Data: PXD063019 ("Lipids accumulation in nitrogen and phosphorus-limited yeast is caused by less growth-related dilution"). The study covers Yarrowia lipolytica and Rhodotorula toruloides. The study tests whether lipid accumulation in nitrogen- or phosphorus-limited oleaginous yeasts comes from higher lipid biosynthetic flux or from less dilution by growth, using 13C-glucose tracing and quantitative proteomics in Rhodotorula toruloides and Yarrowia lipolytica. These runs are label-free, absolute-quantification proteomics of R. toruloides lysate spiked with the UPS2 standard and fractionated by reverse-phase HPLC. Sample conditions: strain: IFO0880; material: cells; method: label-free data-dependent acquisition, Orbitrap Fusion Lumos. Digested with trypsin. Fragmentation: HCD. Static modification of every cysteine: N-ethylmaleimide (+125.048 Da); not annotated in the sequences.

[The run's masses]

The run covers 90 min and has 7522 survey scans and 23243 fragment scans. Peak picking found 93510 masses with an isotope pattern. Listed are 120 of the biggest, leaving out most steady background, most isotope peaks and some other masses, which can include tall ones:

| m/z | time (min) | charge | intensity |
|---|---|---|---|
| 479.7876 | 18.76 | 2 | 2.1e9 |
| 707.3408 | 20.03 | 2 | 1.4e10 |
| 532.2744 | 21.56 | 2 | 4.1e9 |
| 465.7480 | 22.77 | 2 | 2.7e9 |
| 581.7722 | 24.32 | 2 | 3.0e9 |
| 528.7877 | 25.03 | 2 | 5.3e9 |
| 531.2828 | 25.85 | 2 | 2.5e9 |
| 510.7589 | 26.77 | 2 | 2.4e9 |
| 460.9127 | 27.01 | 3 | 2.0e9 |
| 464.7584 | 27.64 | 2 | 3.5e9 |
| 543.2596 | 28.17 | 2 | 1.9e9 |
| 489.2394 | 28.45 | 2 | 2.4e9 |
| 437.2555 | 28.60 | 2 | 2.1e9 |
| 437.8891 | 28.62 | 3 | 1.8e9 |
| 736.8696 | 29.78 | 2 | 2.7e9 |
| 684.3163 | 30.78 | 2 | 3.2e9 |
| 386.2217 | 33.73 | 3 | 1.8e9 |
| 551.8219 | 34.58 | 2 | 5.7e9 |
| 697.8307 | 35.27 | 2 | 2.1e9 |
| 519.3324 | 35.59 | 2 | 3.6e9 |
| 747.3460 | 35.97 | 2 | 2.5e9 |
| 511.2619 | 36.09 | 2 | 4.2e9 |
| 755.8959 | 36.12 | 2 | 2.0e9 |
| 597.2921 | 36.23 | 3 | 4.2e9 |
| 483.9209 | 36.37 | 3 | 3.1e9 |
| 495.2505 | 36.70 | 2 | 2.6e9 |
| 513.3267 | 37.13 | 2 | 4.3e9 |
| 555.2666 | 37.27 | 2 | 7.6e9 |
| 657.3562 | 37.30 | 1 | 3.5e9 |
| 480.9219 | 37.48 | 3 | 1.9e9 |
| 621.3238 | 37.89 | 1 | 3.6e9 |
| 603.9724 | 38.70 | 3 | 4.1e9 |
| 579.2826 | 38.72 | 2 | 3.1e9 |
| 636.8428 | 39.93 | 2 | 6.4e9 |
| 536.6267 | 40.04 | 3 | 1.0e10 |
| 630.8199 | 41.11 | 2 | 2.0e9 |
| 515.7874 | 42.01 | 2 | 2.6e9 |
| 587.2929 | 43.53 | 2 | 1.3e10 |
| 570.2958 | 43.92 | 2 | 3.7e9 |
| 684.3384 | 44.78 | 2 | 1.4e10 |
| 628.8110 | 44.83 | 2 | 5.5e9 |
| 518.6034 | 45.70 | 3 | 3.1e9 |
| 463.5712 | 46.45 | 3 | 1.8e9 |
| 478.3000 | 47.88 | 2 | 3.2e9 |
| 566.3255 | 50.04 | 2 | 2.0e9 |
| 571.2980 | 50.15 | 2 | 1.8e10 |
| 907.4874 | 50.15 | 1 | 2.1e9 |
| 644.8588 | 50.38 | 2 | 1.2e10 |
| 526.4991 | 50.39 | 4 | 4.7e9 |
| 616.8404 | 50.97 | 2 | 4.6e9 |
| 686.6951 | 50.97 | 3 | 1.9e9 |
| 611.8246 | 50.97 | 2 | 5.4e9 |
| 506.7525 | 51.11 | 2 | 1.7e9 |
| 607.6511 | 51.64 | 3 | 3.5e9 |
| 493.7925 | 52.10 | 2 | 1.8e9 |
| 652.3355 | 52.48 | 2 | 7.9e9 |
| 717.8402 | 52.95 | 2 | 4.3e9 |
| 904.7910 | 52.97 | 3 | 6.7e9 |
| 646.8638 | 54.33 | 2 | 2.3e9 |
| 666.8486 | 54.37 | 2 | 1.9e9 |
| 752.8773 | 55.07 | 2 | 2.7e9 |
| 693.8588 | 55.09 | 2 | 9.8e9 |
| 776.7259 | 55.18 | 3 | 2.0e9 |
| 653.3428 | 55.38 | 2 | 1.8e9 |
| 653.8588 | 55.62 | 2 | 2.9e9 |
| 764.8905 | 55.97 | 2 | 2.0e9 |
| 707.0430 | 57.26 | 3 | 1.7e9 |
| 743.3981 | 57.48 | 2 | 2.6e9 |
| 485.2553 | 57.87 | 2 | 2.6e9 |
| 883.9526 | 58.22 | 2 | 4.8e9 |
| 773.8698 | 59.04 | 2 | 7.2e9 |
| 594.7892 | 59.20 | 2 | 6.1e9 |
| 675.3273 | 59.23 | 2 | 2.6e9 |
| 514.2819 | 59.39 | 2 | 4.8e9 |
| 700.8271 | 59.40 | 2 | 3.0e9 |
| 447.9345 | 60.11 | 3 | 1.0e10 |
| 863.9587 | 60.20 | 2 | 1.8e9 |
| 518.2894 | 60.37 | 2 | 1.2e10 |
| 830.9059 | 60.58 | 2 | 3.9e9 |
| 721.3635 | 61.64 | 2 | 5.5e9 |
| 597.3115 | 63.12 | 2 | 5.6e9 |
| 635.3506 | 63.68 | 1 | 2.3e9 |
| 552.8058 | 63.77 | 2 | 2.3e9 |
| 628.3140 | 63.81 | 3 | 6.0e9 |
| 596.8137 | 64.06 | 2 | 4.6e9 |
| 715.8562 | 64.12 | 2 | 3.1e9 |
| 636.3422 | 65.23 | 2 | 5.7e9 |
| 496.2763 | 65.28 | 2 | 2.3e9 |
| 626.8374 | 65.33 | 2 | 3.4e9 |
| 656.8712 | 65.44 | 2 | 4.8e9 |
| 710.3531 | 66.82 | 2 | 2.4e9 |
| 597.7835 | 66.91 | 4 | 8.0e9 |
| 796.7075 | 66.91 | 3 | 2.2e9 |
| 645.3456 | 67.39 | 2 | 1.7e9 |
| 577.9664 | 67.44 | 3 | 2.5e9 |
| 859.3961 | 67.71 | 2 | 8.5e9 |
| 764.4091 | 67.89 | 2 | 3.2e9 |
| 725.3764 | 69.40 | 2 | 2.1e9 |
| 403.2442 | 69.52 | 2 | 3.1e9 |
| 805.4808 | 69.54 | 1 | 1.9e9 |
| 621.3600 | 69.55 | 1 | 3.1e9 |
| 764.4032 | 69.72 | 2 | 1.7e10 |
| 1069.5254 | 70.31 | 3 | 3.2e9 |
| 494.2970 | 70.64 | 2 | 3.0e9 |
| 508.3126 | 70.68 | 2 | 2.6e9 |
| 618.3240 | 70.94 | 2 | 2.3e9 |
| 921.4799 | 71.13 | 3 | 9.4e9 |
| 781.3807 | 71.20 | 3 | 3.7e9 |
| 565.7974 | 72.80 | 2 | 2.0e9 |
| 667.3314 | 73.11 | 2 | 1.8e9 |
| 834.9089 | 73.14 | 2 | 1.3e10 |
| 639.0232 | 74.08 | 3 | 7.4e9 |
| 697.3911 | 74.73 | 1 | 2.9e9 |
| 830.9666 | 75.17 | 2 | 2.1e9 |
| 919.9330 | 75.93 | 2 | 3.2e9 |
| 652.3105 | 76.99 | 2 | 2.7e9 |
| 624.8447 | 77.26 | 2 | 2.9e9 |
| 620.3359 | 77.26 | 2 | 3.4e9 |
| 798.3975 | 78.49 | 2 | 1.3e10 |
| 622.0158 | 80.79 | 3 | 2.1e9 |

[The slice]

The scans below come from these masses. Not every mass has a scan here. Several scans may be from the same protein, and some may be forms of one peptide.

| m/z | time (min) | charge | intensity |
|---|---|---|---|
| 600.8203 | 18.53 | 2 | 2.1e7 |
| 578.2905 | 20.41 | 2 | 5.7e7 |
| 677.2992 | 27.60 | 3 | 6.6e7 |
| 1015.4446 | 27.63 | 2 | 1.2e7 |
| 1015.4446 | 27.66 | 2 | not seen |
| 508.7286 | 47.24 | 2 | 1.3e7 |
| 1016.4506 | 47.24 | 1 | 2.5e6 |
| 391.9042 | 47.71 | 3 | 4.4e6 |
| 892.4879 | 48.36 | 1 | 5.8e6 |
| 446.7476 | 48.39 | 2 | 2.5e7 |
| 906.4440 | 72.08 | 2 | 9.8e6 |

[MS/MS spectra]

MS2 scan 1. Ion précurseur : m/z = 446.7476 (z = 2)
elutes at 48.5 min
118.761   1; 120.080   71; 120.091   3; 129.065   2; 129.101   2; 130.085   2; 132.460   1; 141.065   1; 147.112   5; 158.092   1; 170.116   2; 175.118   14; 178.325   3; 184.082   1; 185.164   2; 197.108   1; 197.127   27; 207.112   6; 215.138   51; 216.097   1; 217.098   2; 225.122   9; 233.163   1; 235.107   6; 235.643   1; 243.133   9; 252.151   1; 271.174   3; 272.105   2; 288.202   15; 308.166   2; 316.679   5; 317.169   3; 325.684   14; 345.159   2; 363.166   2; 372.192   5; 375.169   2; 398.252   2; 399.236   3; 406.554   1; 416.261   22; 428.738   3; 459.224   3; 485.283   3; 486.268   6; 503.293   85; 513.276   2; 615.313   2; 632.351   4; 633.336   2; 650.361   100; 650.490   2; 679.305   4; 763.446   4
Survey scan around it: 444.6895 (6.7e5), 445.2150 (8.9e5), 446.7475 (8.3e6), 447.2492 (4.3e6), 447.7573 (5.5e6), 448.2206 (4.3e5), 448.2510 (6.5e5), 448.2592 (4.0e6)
Fragment matches:
y1: 175.118
y2: 288.202
y3: 416.261
y4: 503.293
y4 2+: 252.151
y5: 650.361
y5 2+: 325.684
y6: 763.446
b2: 243.133
y1-NH3: 158.092
y2-NH3: 271.174
y3-H2O: 398.252
y3-NH3: 399.236
y4-H2O: 485.283
y4-NH3: 486.268
y5-H2O: 632.351
y5-NH3: 633.336
y5-H2O 2+: 316.679
y5-NH3 2+: 317.169
b2-H2O: 225.122
b3-H2O: 372.192
b4-H2O: 459.224
a2: 215.138
internal-FS-CO: 207.112
internal-SQ: 216.097
internal-FS-H2O: 217.098
internal-FS: 235.107
internal-FSQ: 363.166
imm(F): 120.080
Possible identities:
* ELFSQIR (confidence 98%)
Source protein: BY PROTMAP: gi|472580415|gb|EMS18219.1| metal ion binding protein [Rhodosporidium toruloides NP11] gi|647403677|emb|CDR49761.1| RHTO0S32e00298g1_1 [Rhodosporidium toruloides] (FGENESH: predicted gene_16.22, A0A0K3CRK6)

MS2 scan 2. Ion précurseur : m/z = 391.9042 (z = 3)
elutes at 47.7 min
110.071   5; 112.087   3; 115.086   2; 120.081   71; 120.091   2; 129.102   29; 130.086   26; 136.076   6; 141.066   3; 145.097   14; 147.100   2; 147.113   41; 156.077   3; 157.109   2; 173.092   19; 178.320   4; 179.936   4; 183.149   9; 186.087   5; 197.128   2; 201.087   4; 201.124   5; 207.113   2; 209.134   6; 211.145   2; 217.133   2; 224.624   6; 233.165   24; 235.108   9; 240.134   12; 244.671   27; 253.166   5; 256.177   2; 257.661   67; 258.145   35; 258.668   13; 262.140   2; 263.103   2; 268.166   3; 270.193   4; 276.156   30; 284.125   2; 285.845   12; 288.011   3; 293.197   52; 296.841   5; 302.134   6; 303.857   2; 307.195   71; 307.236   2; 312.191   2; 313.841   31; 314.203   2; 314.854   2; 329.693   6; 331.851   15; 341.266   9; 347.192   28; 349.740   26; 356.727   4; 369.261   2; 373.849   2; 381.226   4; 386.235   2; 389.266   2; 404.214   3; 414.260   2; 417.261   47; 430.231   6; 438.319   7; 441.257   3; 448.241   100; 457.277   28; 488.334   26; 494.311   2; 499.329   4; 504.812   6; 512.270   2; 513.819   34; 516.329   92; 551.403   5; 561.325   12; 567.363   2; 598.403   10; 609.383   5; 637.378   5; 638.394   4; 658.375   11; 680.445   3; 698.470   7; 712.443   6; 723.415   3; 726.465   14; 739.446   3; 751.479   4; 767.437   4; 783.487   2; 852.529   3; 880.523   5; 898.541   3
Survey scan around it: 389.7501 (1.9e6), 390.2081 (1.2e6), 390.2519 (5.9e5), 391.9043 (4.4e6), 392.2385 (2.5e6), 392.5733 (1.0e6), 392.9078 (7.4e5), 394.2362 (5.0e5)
Fragment matches:
y1: 147.113
y2: 276.156
y3: 347.192
y4: 448.241
y4 2+: 224.624
y5: 561.325
y6: 658.375
y6 2+: 329.693
y8 2+: 457.277
y9 2+: 513.819
b3: 417.261
b3 2+: 209.134
b4: 516.329
b4 2+: 258.668
b5 2+: 307.195
b6: 726.465
b7 2+: 414.260
y1-H2O: 129.102
y1-NH3: 130.086
y2-H2O: 258.145
y4-H2O: 430.231
y9-H2O 2+: 504.812
a2: 233.165
a3: 389.266
a4: 488.334
a6: 698.470
internal-TA-CO: 145.097
internal-TA: 173.092
internal-PI-CO: 183.149
internal-VP: 197.128
internal-AE: 201.087
internal-PI: 211.145
internal-RV: 256.177
internal-IR: 270.193
internal-TAE-H2O: 284.125
internal-TAE: 302.134
internal-PIT: 312.191
internal-IRV: 369.261
internal-PITAE: 512.270
imm(R-NH3): 112.087
imm(F): 120.081
Possible identities:
* FIRVPITAEK (confidence 99%)
Source protein: BY PROTMAP: gi|472580415|gb|EMS18219.1| metal ion binding protein [Rhodosporidium toruloides NP11] gi|647403677|emb|CDR49761.1| RHTO0S32e00298g1_1 [Rhodosporidium toruloides] (FGENESH: predicted gene_16.22, A0A0K3CRK6)

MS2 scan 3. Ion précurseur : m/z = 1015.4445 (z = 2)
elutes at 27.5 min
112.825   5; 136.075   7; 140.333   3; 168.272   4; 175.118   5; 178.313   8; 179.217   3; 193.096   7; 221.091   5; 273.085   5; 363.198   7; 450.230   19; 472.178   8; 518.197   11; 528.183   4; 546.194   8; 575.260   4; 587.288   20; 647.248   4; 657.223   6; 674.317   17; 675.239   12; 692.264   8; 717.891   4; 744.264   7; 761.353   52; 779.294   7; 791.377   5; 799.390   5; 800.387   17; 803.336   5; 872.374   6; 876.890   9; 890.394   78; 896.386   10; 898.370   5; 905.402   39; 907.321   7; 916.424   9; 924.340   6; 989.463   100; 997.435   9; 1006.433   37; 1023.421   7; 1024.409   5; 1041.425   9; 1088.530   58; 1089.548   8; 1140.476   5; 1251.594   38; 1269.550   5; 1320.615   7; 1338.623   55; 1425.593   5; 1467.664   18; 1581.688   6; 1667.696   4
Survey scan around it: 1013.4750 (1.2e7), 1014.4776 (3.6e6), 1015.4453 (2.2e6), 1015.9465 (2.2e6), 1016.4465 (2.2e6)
Fragment matches:
y1: 175.118
y3: 363.198
y4: 450.230
y5: 587.288
y6: 674.317
y7: 761.353
y8: 890.394
y9: 989.463
y10: 1088.530
y11: 1251.594
y12: 1338.623
y13: 1467.664
y17 2+: 876.890
y18 2+: 905.402
b2: 221.091
b8: 692.264
b9: 779.294
b11: 1041.425
b17: 1667.696
y12-H2O: 1320.615
b7-NH3: 546.194
b8-NH3: 675.239
b10-H2O: 924.340
b11-H2O: 1023.421
b15-H2O: 1425.593
a2: 193.096
prec-H2O 2+: 1006.433
imm(Y): 136.075
Possible identities:
* GYGGGGNESYVVESSHSSTR (confidence 99%)
Source protein: Putative Ser/Thr protein kinase (FGENESH: predicted gene_1.661, A0A0K3C8K2)

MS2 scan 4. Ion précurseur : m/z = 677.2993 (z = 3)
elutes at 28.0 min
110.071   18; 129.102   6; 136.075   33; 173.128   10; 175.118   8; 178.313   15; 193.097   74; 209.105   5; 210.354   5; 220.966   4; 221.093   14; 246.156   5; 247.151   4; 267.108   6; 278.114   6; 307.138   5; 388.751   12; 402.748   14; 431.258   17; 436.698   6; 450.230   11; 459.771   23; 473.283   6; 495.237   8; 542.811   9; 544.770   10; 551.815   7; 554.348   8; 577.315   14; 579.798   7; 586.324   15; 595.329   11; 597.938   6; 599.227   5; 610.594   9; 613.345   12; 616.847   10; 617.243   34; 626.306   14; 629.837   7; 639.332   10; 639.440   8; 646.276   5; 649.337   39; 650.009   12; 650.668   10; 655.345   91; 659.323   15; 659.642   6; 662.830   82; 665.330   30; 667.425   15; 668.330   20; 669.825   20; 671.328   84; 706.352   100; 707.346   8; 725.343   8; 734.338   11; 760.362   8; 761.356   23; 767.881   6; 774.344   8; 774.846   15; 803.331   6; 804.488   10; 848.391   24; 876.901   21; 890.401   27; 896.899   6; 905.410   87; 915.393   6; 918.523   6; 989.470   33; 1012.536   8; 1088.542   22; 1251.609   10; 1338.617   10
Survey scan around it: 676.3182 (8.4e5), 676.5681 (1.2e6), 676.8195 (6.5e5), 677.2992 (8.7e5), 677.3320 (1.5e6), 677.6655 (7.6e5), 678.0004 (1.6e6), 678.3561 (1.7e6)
Same neutral mass as scan 3, in a different charge state. The peaks in common include that scan's y7, y8, y9, y10, y11, y12, y17 2+ and y18 2+.
Fragment matches:
y1: 175.118
y4: 450.230
y7: 761.356
y8: 890.401
y9: 989.470
y9 2+: 495.237
y10: 1088.542
y10 2+: 544.770
y11: 1251.609
y11 2+: 626.306
y12: 1338.617
y12 2+: 669.825
y13 2+: 734.338
y16 2+: 848.391
y17 2+: 876.901
y18 2+: 905.410
b2: 221.093
b3: 278.114
y8-H2O 2+: 436.698
y13-H2O 2+: 725.343
y18-NH3 2+: 896.899
a2: 193.097
imm(H): 110.071
imm(Y): 136.075
Possible identities:
* GYGGGGNESYVVESSHSSTR (confidence 99%)
Source protein: Putative Ser/Thr protein kinase (FGENESH: predicted gene_1.661, A0A0K3C8K2)

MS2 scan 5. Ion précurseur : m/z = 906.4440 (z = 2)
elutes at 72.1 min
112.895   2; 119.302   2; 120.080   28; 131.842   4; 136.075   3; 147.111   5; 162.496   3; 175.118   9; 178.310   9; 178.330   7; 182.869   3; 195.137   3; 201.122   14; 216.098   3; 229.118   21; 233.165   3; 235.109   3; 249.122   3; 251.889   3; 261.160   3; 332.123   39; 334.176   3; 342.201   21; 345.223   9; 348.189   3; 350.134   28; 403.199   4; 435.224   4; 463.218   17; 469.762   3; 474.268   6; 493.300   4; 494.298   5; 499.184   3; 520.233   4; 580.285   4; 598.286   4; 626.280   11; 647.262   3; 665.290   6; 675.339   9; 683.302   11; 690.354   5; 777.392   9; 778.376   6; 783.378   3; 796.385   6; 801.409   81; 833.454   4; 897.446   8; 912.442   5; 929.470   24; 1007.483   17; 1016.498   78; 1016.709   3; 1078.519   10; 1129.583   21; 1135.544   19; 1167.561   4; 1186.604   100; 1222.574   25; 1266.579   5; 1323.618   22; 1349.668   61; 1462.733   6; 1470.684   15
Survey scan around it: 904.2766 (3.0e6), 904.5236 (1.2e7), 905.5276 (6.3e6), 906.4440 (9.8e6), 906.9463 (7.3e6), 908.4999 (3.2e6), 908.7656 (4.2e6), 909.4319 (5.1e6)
Fragment matches:
y1: 175.118
y3: 345.223
y4: 474.268
y7: 801.409
y8: 929.470
y9: 1016.498
y10: 1129.583
y11: 1186.604
y12: 1349.668
y12 2+: 675.339
b3: 350.134
b4: 463.218
b5: 626.280
b6: 683.302
b7: 796.385
y8-NH3: 912.442
b3-H2O: 332.123
b6-H2O: 665.290
b7-H2O: 778.376
a4: 435.224
a5: 598.286
prec-H2O 2+: 897.446
internal-LS: 201.122
internal-SQ: 216.098
internal-FL-CO: 233.165
internal-SF: 235.109
internal-FL: 261.160
internal-LYG: 334.176
internal-SFL: 348.189
imm(F): 120.080
imm(Y): 136.075
Possible identities:
* DSFLYGLSQPTEEGIR (confidence 99%)
Source protein: BY PROTMAP: gi|472580415|gb|EMS18219.1| metal ion binding protein [Rhodosporidium toruloides NP11] gi|647403677|emb|CDR49761.1| RHTO0S32e00298g1_1 [Rhodosporidium toruloides] (FGENESH: predicted gene_16.22, A0A0K3CRK6)

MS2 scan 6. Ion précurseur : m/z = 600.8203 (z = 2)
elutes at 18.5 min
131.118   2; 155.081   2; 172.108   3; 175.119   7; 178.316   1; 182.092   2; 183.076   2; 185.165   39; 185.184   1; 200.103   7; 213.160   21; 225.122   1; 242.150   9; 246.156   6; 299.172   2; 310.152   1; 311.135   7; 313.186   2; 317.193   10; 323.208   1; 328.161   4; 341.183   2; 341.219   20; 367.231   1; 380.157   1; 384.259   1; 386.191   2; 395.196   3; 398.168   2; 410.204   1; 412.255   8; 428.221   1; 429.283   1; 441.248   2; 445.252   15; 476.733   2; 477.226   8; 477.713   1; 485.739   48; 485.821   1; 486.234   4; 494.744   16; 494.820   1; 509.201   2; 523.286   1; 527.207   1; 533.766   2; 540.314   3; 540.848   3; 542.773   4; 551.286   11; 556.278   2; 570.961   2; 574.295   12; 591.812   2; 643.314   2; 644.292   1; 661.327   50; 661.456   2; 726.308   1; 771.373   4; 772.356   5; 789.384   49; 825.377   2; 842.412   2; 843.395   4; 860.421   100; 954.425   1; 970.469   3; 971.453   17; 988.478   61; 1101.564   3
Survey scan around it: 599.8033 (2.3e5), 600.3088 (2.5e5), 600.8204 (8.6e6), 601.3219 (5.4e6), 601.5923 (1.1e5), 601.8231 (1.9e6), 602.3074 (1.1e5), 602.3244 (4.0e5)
Fragment matches:
y1: 175.119
y2: 246.156
y3: 317.193
y4: 445.252
y5: 574.295
y6: 661.327
y7: 789.384
y7 2+: 395.196
y8: 860.421
y9: 988.478
y9 2+: 494.744
y10: 1101.564
y10 2+: 551.286
b2: 213.160
b3: 341.219
b4: 412.255
b5: 540.314
y4-NH3: 428.221
y5-H2O: 556.278
y6-H2O: 643.314
y7-H2O: 771.373
y7-NH3: 772.356
y7-H2O 2+: 386.191
y8-H2O: 842.412
y8-NH3: 843.395
y9-H2O: 970.469
y9-NH3: 971.453
y9-H2O 2+: 485.739
y9-NH3 2+: 486.234
y10-NH3 2+: 542.773
b3-H2O: 323.208
b5-NH3: 523.286
a2: 185.165
a4: 384.259
prec-H2O 2+: 591.812
internal-QA-CO: 172.108
internal-QA: 200.103
internal-LQ: 242.150
internal-LQA: 313.186
internal-QAQ: 328.161
internal-LQAQ: 441.248
Possible identities:
* VLQAQSEQAAR (confidence 99%)
Source protein: BY PROTMAP: gi|472580415|gb|EMS18219.1| metal ion binding protein [Rhodosporidium toruloides NP11] gi|647403677|emb|CDR49761.1| RHTO0S32e00298g1_1 [Rhodosporidium toruloides] (FGENESH: predicted gene_16.22, A0A0K3CRK6)

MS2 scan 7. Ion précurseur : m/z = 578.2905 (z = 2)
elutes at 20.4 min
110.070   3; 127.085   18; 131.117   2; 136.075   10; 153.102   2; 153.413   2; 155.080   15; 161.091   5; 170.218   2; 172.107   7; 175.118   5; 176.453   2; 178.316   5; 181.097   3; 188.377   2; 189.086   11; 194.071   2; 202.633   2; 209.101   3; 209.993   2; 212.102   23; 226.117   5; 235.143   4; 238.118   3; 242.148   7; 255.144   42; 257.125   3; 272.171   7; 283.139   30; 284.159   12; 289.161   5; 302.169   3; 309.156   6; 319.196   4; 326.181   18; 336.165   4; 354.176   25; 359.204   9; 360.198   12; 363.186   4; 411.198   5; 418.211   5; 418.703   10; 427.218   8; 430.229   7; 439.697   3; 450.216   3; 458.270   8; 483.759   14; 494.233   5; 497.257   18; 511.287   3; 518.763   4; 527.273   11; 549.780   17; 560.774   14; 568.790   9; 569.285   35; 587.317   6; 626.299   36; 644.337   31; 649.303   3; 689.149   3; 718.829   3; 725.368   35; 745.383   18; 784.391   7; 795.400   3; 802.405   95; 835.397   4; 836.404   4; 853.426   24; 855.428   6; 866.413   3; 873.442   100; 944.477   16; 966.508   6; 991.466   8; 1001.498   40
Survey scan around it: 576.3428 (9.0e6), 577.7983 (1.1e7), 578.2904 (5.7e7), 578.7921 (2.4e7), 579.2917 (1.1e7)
Fragment matches:
y1: 175.118
y2: 272.171
y3: 359.204
y4: 458.270
y5: 587.317
y6: 644.337
y7: 745.383
y8: 802.405
y9: 873.442
y10: 944.477
y11: 1001.498
y12 2+: 549.780
b2: 155.080
b3: 212.102
b4: 283.139
b5: 354.176
b6: 411.198
y2-NH3: 255.144
y8-H2O: 784.391
y9-H2O: 855.428
b5-H2O: 336.165
b7-H2O: 494.233
a2: 127.085
a5: 326.181
prec-H2O 2+: 569.285
internal-PGA: 226.117
internal-GAAG: 257.125
internal-VSP: 284.159
Possible identities:
* GPGAAGTGEVSPR (confidence 99%)
Source protein: Putative Ser/Thr protein kinase (FGENESH: predicted gene_1.661, A0A0K3C8K2)
Further peaks fit a co-eluting peptide: TSLQVEHAGGR [z=2] - b2 189.086, y3 289.161, b3 302.169, y4 360.198, b4 430.229, y5 497.257, y6 626.299, y7 725.368, b7 795.400, y8 853.426, y9 966.508

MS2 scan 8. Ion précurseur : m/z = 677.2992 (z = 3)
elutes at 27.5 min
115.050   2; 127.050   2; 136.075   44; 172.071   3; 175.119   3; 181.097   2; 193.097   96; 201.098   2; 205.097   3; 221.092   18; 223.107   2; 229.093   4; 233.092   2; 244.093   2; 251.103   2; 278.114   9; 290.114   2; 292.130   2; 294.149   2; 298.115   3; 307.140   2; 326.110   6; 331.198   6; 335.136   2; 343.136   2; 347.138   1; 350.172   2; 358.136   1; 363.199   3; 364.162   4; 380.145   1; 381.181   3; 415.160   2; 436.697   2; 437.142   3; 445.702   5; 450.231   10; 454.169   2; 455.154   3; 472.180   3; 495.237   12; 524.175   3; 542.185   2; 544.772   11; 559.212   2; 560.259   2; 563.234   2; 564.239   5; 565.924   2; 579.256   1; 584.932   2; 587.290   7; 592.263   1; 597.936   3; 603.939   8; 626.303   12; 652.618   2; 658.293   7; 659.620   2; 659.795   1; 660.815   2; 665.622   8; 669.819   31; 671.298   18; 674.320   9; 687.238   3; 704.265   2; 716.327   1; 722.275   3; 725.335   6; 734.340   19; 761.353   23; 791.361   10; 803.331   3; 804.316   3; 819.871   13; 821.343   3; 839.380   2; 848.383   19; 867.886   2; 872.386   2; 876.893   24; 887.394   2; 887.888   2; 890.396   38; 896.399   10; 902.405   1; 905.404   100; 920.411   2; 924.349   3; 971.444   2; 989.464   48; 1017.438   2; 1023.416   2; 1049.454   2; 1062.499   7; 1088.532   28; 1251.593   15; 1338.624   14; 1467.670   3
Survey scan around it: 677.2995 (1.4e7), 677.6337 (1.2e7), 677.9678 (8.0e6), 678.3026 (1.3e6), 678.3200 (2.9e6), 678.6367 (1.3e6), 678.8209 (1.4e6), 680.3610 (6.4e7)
The same precursor as scan 4. The peaks in common include that scan's y11, y11 2+, y12, y12 2+, y13 2+, y16 2+, y17 2+ and y18 2+.
Fragment matches:
y1: 175.119
y3: 363.199
y4: 450.231
y5: 587.290
y5 2+: 294.149
y6: 674.320
y7: 761.353
y7 2+: 381.181
y8: 890.396
y8 2+: 445.702
y9: 989.464
y9 2+: 495.237
y10: 1088.532
y10 2+: 544.772
y11: 1251.593
y11 2+: 626.303
y12: 1338.624
y12 2+: 669.819
y13: 1467.670
y13 2+: 734.340
y14 2+: 791.361
y15 2+: 819.871
y16 2+: 848.383
y17 2+: 876.893
y17 3+: 584.932
y18 2+: 905.404
y18 3+: 603.939
y19 3+: 658.293
b2: 221.092
b3: 278.114
b4: 335.136
y8-H2O: 872.386
y8-H2O 2+: 436.697
y12-H2O 2+: 660.815
y13-H2O 2+: 725.335
y16-H2O 2+: 839.380
y17-H2O 2+: 867.886
y18-H2O 2+: 896.399
b10-H2O: 924.349
b11-H2O: 1023.416
a2: 193.097
a4: 307.140
prec-H2O 3+: 671.298
internal-GG: 115.050
internal-GN: 172.071
internal-SY-CO: 223.107
internal-GGN: 229.093
internal-SY-H2O: 233.092
internal-NE: 244.093
internal-SY: 251.103
internal-SYV: 350.172
internal-GGNE: 358.136
internal-ESY: 380.145
imm(Y): 136.075
Possible identities:
* GYGGGGNESYVVESSHSSTR (confidence 99%)
Source protein: Putative Ser/Thr protein kinase (FGENESH: predicted gene_1.661, A0A0K3C8K2)

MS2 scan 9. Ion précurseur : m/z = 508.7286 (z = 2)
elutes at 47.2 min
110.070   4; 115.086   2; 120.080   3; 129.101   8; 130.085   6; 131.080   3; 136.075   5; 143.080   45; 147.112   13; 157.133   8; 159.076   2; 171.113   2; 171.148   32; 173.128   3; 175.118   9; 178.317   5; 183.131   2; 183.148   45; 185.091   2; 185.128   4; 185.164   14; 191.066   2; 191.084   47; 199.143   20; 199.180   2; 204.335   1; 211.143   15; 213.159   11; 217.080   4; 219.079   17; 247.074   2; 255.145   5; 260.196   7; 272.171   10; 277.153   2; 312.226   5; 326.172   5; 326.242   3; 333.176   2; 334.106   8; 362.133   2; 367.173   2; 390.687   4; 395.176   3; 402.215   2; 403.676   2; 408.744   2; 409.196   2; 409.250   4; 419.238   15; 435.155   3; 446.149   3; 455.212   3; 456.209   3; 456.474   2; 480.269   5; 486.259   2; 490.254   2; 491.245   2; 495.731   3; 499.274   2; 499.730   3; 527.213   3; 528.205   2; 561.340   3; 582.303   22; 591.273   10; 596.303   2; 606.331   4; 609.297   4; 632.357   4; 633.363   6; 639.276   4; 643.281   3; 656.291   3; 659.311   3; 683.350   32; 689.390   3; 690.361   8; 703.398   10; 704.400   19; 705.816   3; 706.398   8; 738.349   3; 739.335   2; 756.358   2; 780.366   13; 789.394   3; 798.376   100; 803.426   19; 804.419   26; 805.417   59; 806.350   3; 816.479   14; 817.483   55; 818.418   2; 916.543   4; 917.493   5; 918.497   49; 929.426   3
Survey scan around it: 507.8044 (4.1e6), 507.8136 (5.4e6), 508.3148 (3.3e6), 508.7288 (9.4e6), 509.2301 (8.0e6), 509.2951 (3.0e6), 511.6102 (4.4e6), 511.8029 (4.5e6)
Fragment matches:
y1: 175.118
y2: 272.171
y3: 419.238
y4: 582.303
y5: 683.350
y6: 798.376
y7: 929.426
b2: 219.079
b3: 334.106
b4: 435.155
y2-NH3: 255.145
y3-NH3: 402.215
y5-H2O 2+: 333.176
y6-H2O: 780.366
y6-H2O 2+: 390.687
y7-H2O 2+: 456.209
a2: 191.084
prec-H2O 2+: 499.730
internal-DTYF: 527.213
imm(F): 120.080
imm(Y): 136.075
Possible identities:
* SMDTYFPR (confidence 99%)
Source protein: Putative Ser/Thr protein kinase (FGENESH: predicted gene_1.661, A0A0K3C8K2)
Further peaks fit a co-eluting peptide: VVLAETALAK [z=2] - y1 147.112, b2 199.143, b3 312.226, y6 632.357, y7 703.398, y8 816.479

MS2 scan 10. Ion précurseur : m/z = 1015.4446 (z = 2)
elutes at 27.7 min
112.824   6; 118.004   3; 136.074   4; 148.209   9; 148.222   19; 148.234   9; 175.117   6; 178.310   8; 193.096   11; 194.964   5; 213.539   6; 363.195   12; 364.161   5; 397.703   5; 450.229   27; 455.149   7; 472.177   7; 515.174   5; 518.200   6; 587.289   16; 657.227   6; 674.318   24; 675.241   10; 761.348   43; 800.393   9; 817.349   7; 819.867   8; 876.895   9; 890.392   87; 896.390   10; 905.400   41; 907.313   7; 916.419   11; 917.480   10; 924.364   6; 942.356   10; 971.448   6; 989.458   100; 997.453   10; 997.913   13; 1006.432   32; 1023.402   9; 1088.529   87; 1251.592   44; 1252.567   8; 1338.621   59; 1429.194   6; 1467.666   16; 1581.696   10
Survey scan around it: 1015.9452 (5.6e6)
Same precursor as scan 3 and at about the same time. The peaks in common include that scan's y8, y9, y10, y11, y12, y13, y17 2+ and y18 2+.
Fragment matches:
y1: 175.117
y3: 363.195
y4: 450.229
y5: 587.289
y6: 674.318
y7: 761.348
y8: 890.392
y9: 989.458
y10: 1088.529
y11: 1251.592
y12: 1338.621
y13: 1467.666
y14: 1581.696
y15 2+: 819.867
y17 2+: 876.895
y18 2+: 905.400
b10: 942.356
y9-H2O: 971.448
y18-H2O 2+: 896.390
b8-NH3: 675.241
b11-H2O: 1023.402
a2: 193.096
prec-H2O 2+: 1006.432
imm(Y): 136.074
Possible identities:
* GYGGGGNESYVVESSHSSTR (confidence 99%)
Source protein: Putative Ser/Thr protein kinase (FGENESH: predicted gene_1.661, A0A0K3C8K2)

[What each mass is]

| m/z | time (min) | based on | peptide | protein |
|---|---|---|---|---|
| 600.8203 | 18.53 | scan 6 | VLQAQSEQAAR | BY PROTMAP: gi|472580415|gb|EMS18219.1| metal ion binding protein [Rhodosporidium toruloides NP11] gi|647403677|emb|CDR49761.1| RHTO0S32e00298g1_1 [Rhodosporidium toruloides] (A0A0K3CRK6) |
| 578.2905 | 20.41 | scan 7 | GPGAAGTGEVSPR | Putative Ser/Thr protein kinase (A0A0K3C8K2) |
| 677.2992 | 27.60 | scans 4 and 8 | GYGGGGNESYVVESSHSSTR | Putative Ser/Thr protein kinase (A0A0K3C8K2) |
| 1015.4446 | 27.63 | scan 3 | GYGGGGNESYVVESSHSSTR | Putative Ser/Thr protein kinase (A0A0K3C8K2) |
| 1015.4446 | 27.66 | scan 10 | GYGGGGNESYVVESSHSSTR | Putative Ser/Thr protein kinase (A0A0K3C8K2) |
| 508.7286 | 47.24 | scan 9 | SMDTYFPR | Putative Ser/Thr protein kinase (A0A0K3C8K2) |
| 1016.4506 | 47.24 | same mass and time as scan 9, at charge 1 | SMDTYFPR | Putative Ser/Thr protein kinase (A0A0K3C8K2) |
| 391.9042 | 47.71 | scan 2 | FIRVPITAEK | BY PROTMAP: gi|472580415|gb|EMS18219.1| metal ion binding protein [Rhodosporidium toruloides NP11] gi|647403677|emb|CDR49761.1| RHTO0S32e00298g1_1 [Rhodosporidium toruloides] (A0A0K3CRK6) |
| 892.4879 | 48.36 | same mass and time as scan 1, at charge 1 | ELFSQIR | BY PROTMAP: gi|472580415|gb|EMS18219.1| metal ion binding protein [Rhodosporidium toruloides NP11] gi|647403677|emb|CDR49761.1| RHTO0S32e00298g1_1 [Rhodosporidium toruloides] (A0A0K3CRK6) |
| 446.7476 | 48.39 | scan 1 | ELFSQIR | BY PROTMAP: gi|472580415|gb|EMS18219.1| metal ion binding protein [Rhodosporidium toruloides NP11] gi|647403677|emb|CDR49761.1| RHTO0S32e00298g1_1 [Rhodosporidium toruloides] (A0A0K3CRK6) |
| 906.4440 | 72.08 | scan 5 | DSFLYGLSQPTEEGIR | BY PROTMAP: gi|472580415|gb|EMS18219.1| metal ion binding protein [Rhodosporidium toruloides NP11] gi|647403677|emb|CDR49761.1| RHTO0S32e00298g1_1 [Rhodosporidium toruloides] (A0A0K3CRK6) |

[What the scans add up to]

- Scans 1, 2, 5 and 6: 4 peptides of BY PROTMAP: gi|472580415|gb|EMS18219.1| metal ion binding protein [Rhodosporidium toruloides NP11] gi|647403677|emb|CDR49761.1| RHTO0S32e00298g1_1 [Rhodosporidium toruloides] (FGENESH: predicted gene_16.22, A0A0K3CRK6). These scans cover residues 310-316, 420-430, 691-706 and 830-839 of its 1474 residues.
- Scans 3, 4, 7, 8, 9 and 10: 3 peptides of Putative Ser/Thr protein kinase (FGENESH: predicted gene_1.661, A0A0K3C8K2). These scans cover residues 66-78, 112-131 and 593-600 of its 1393 residues.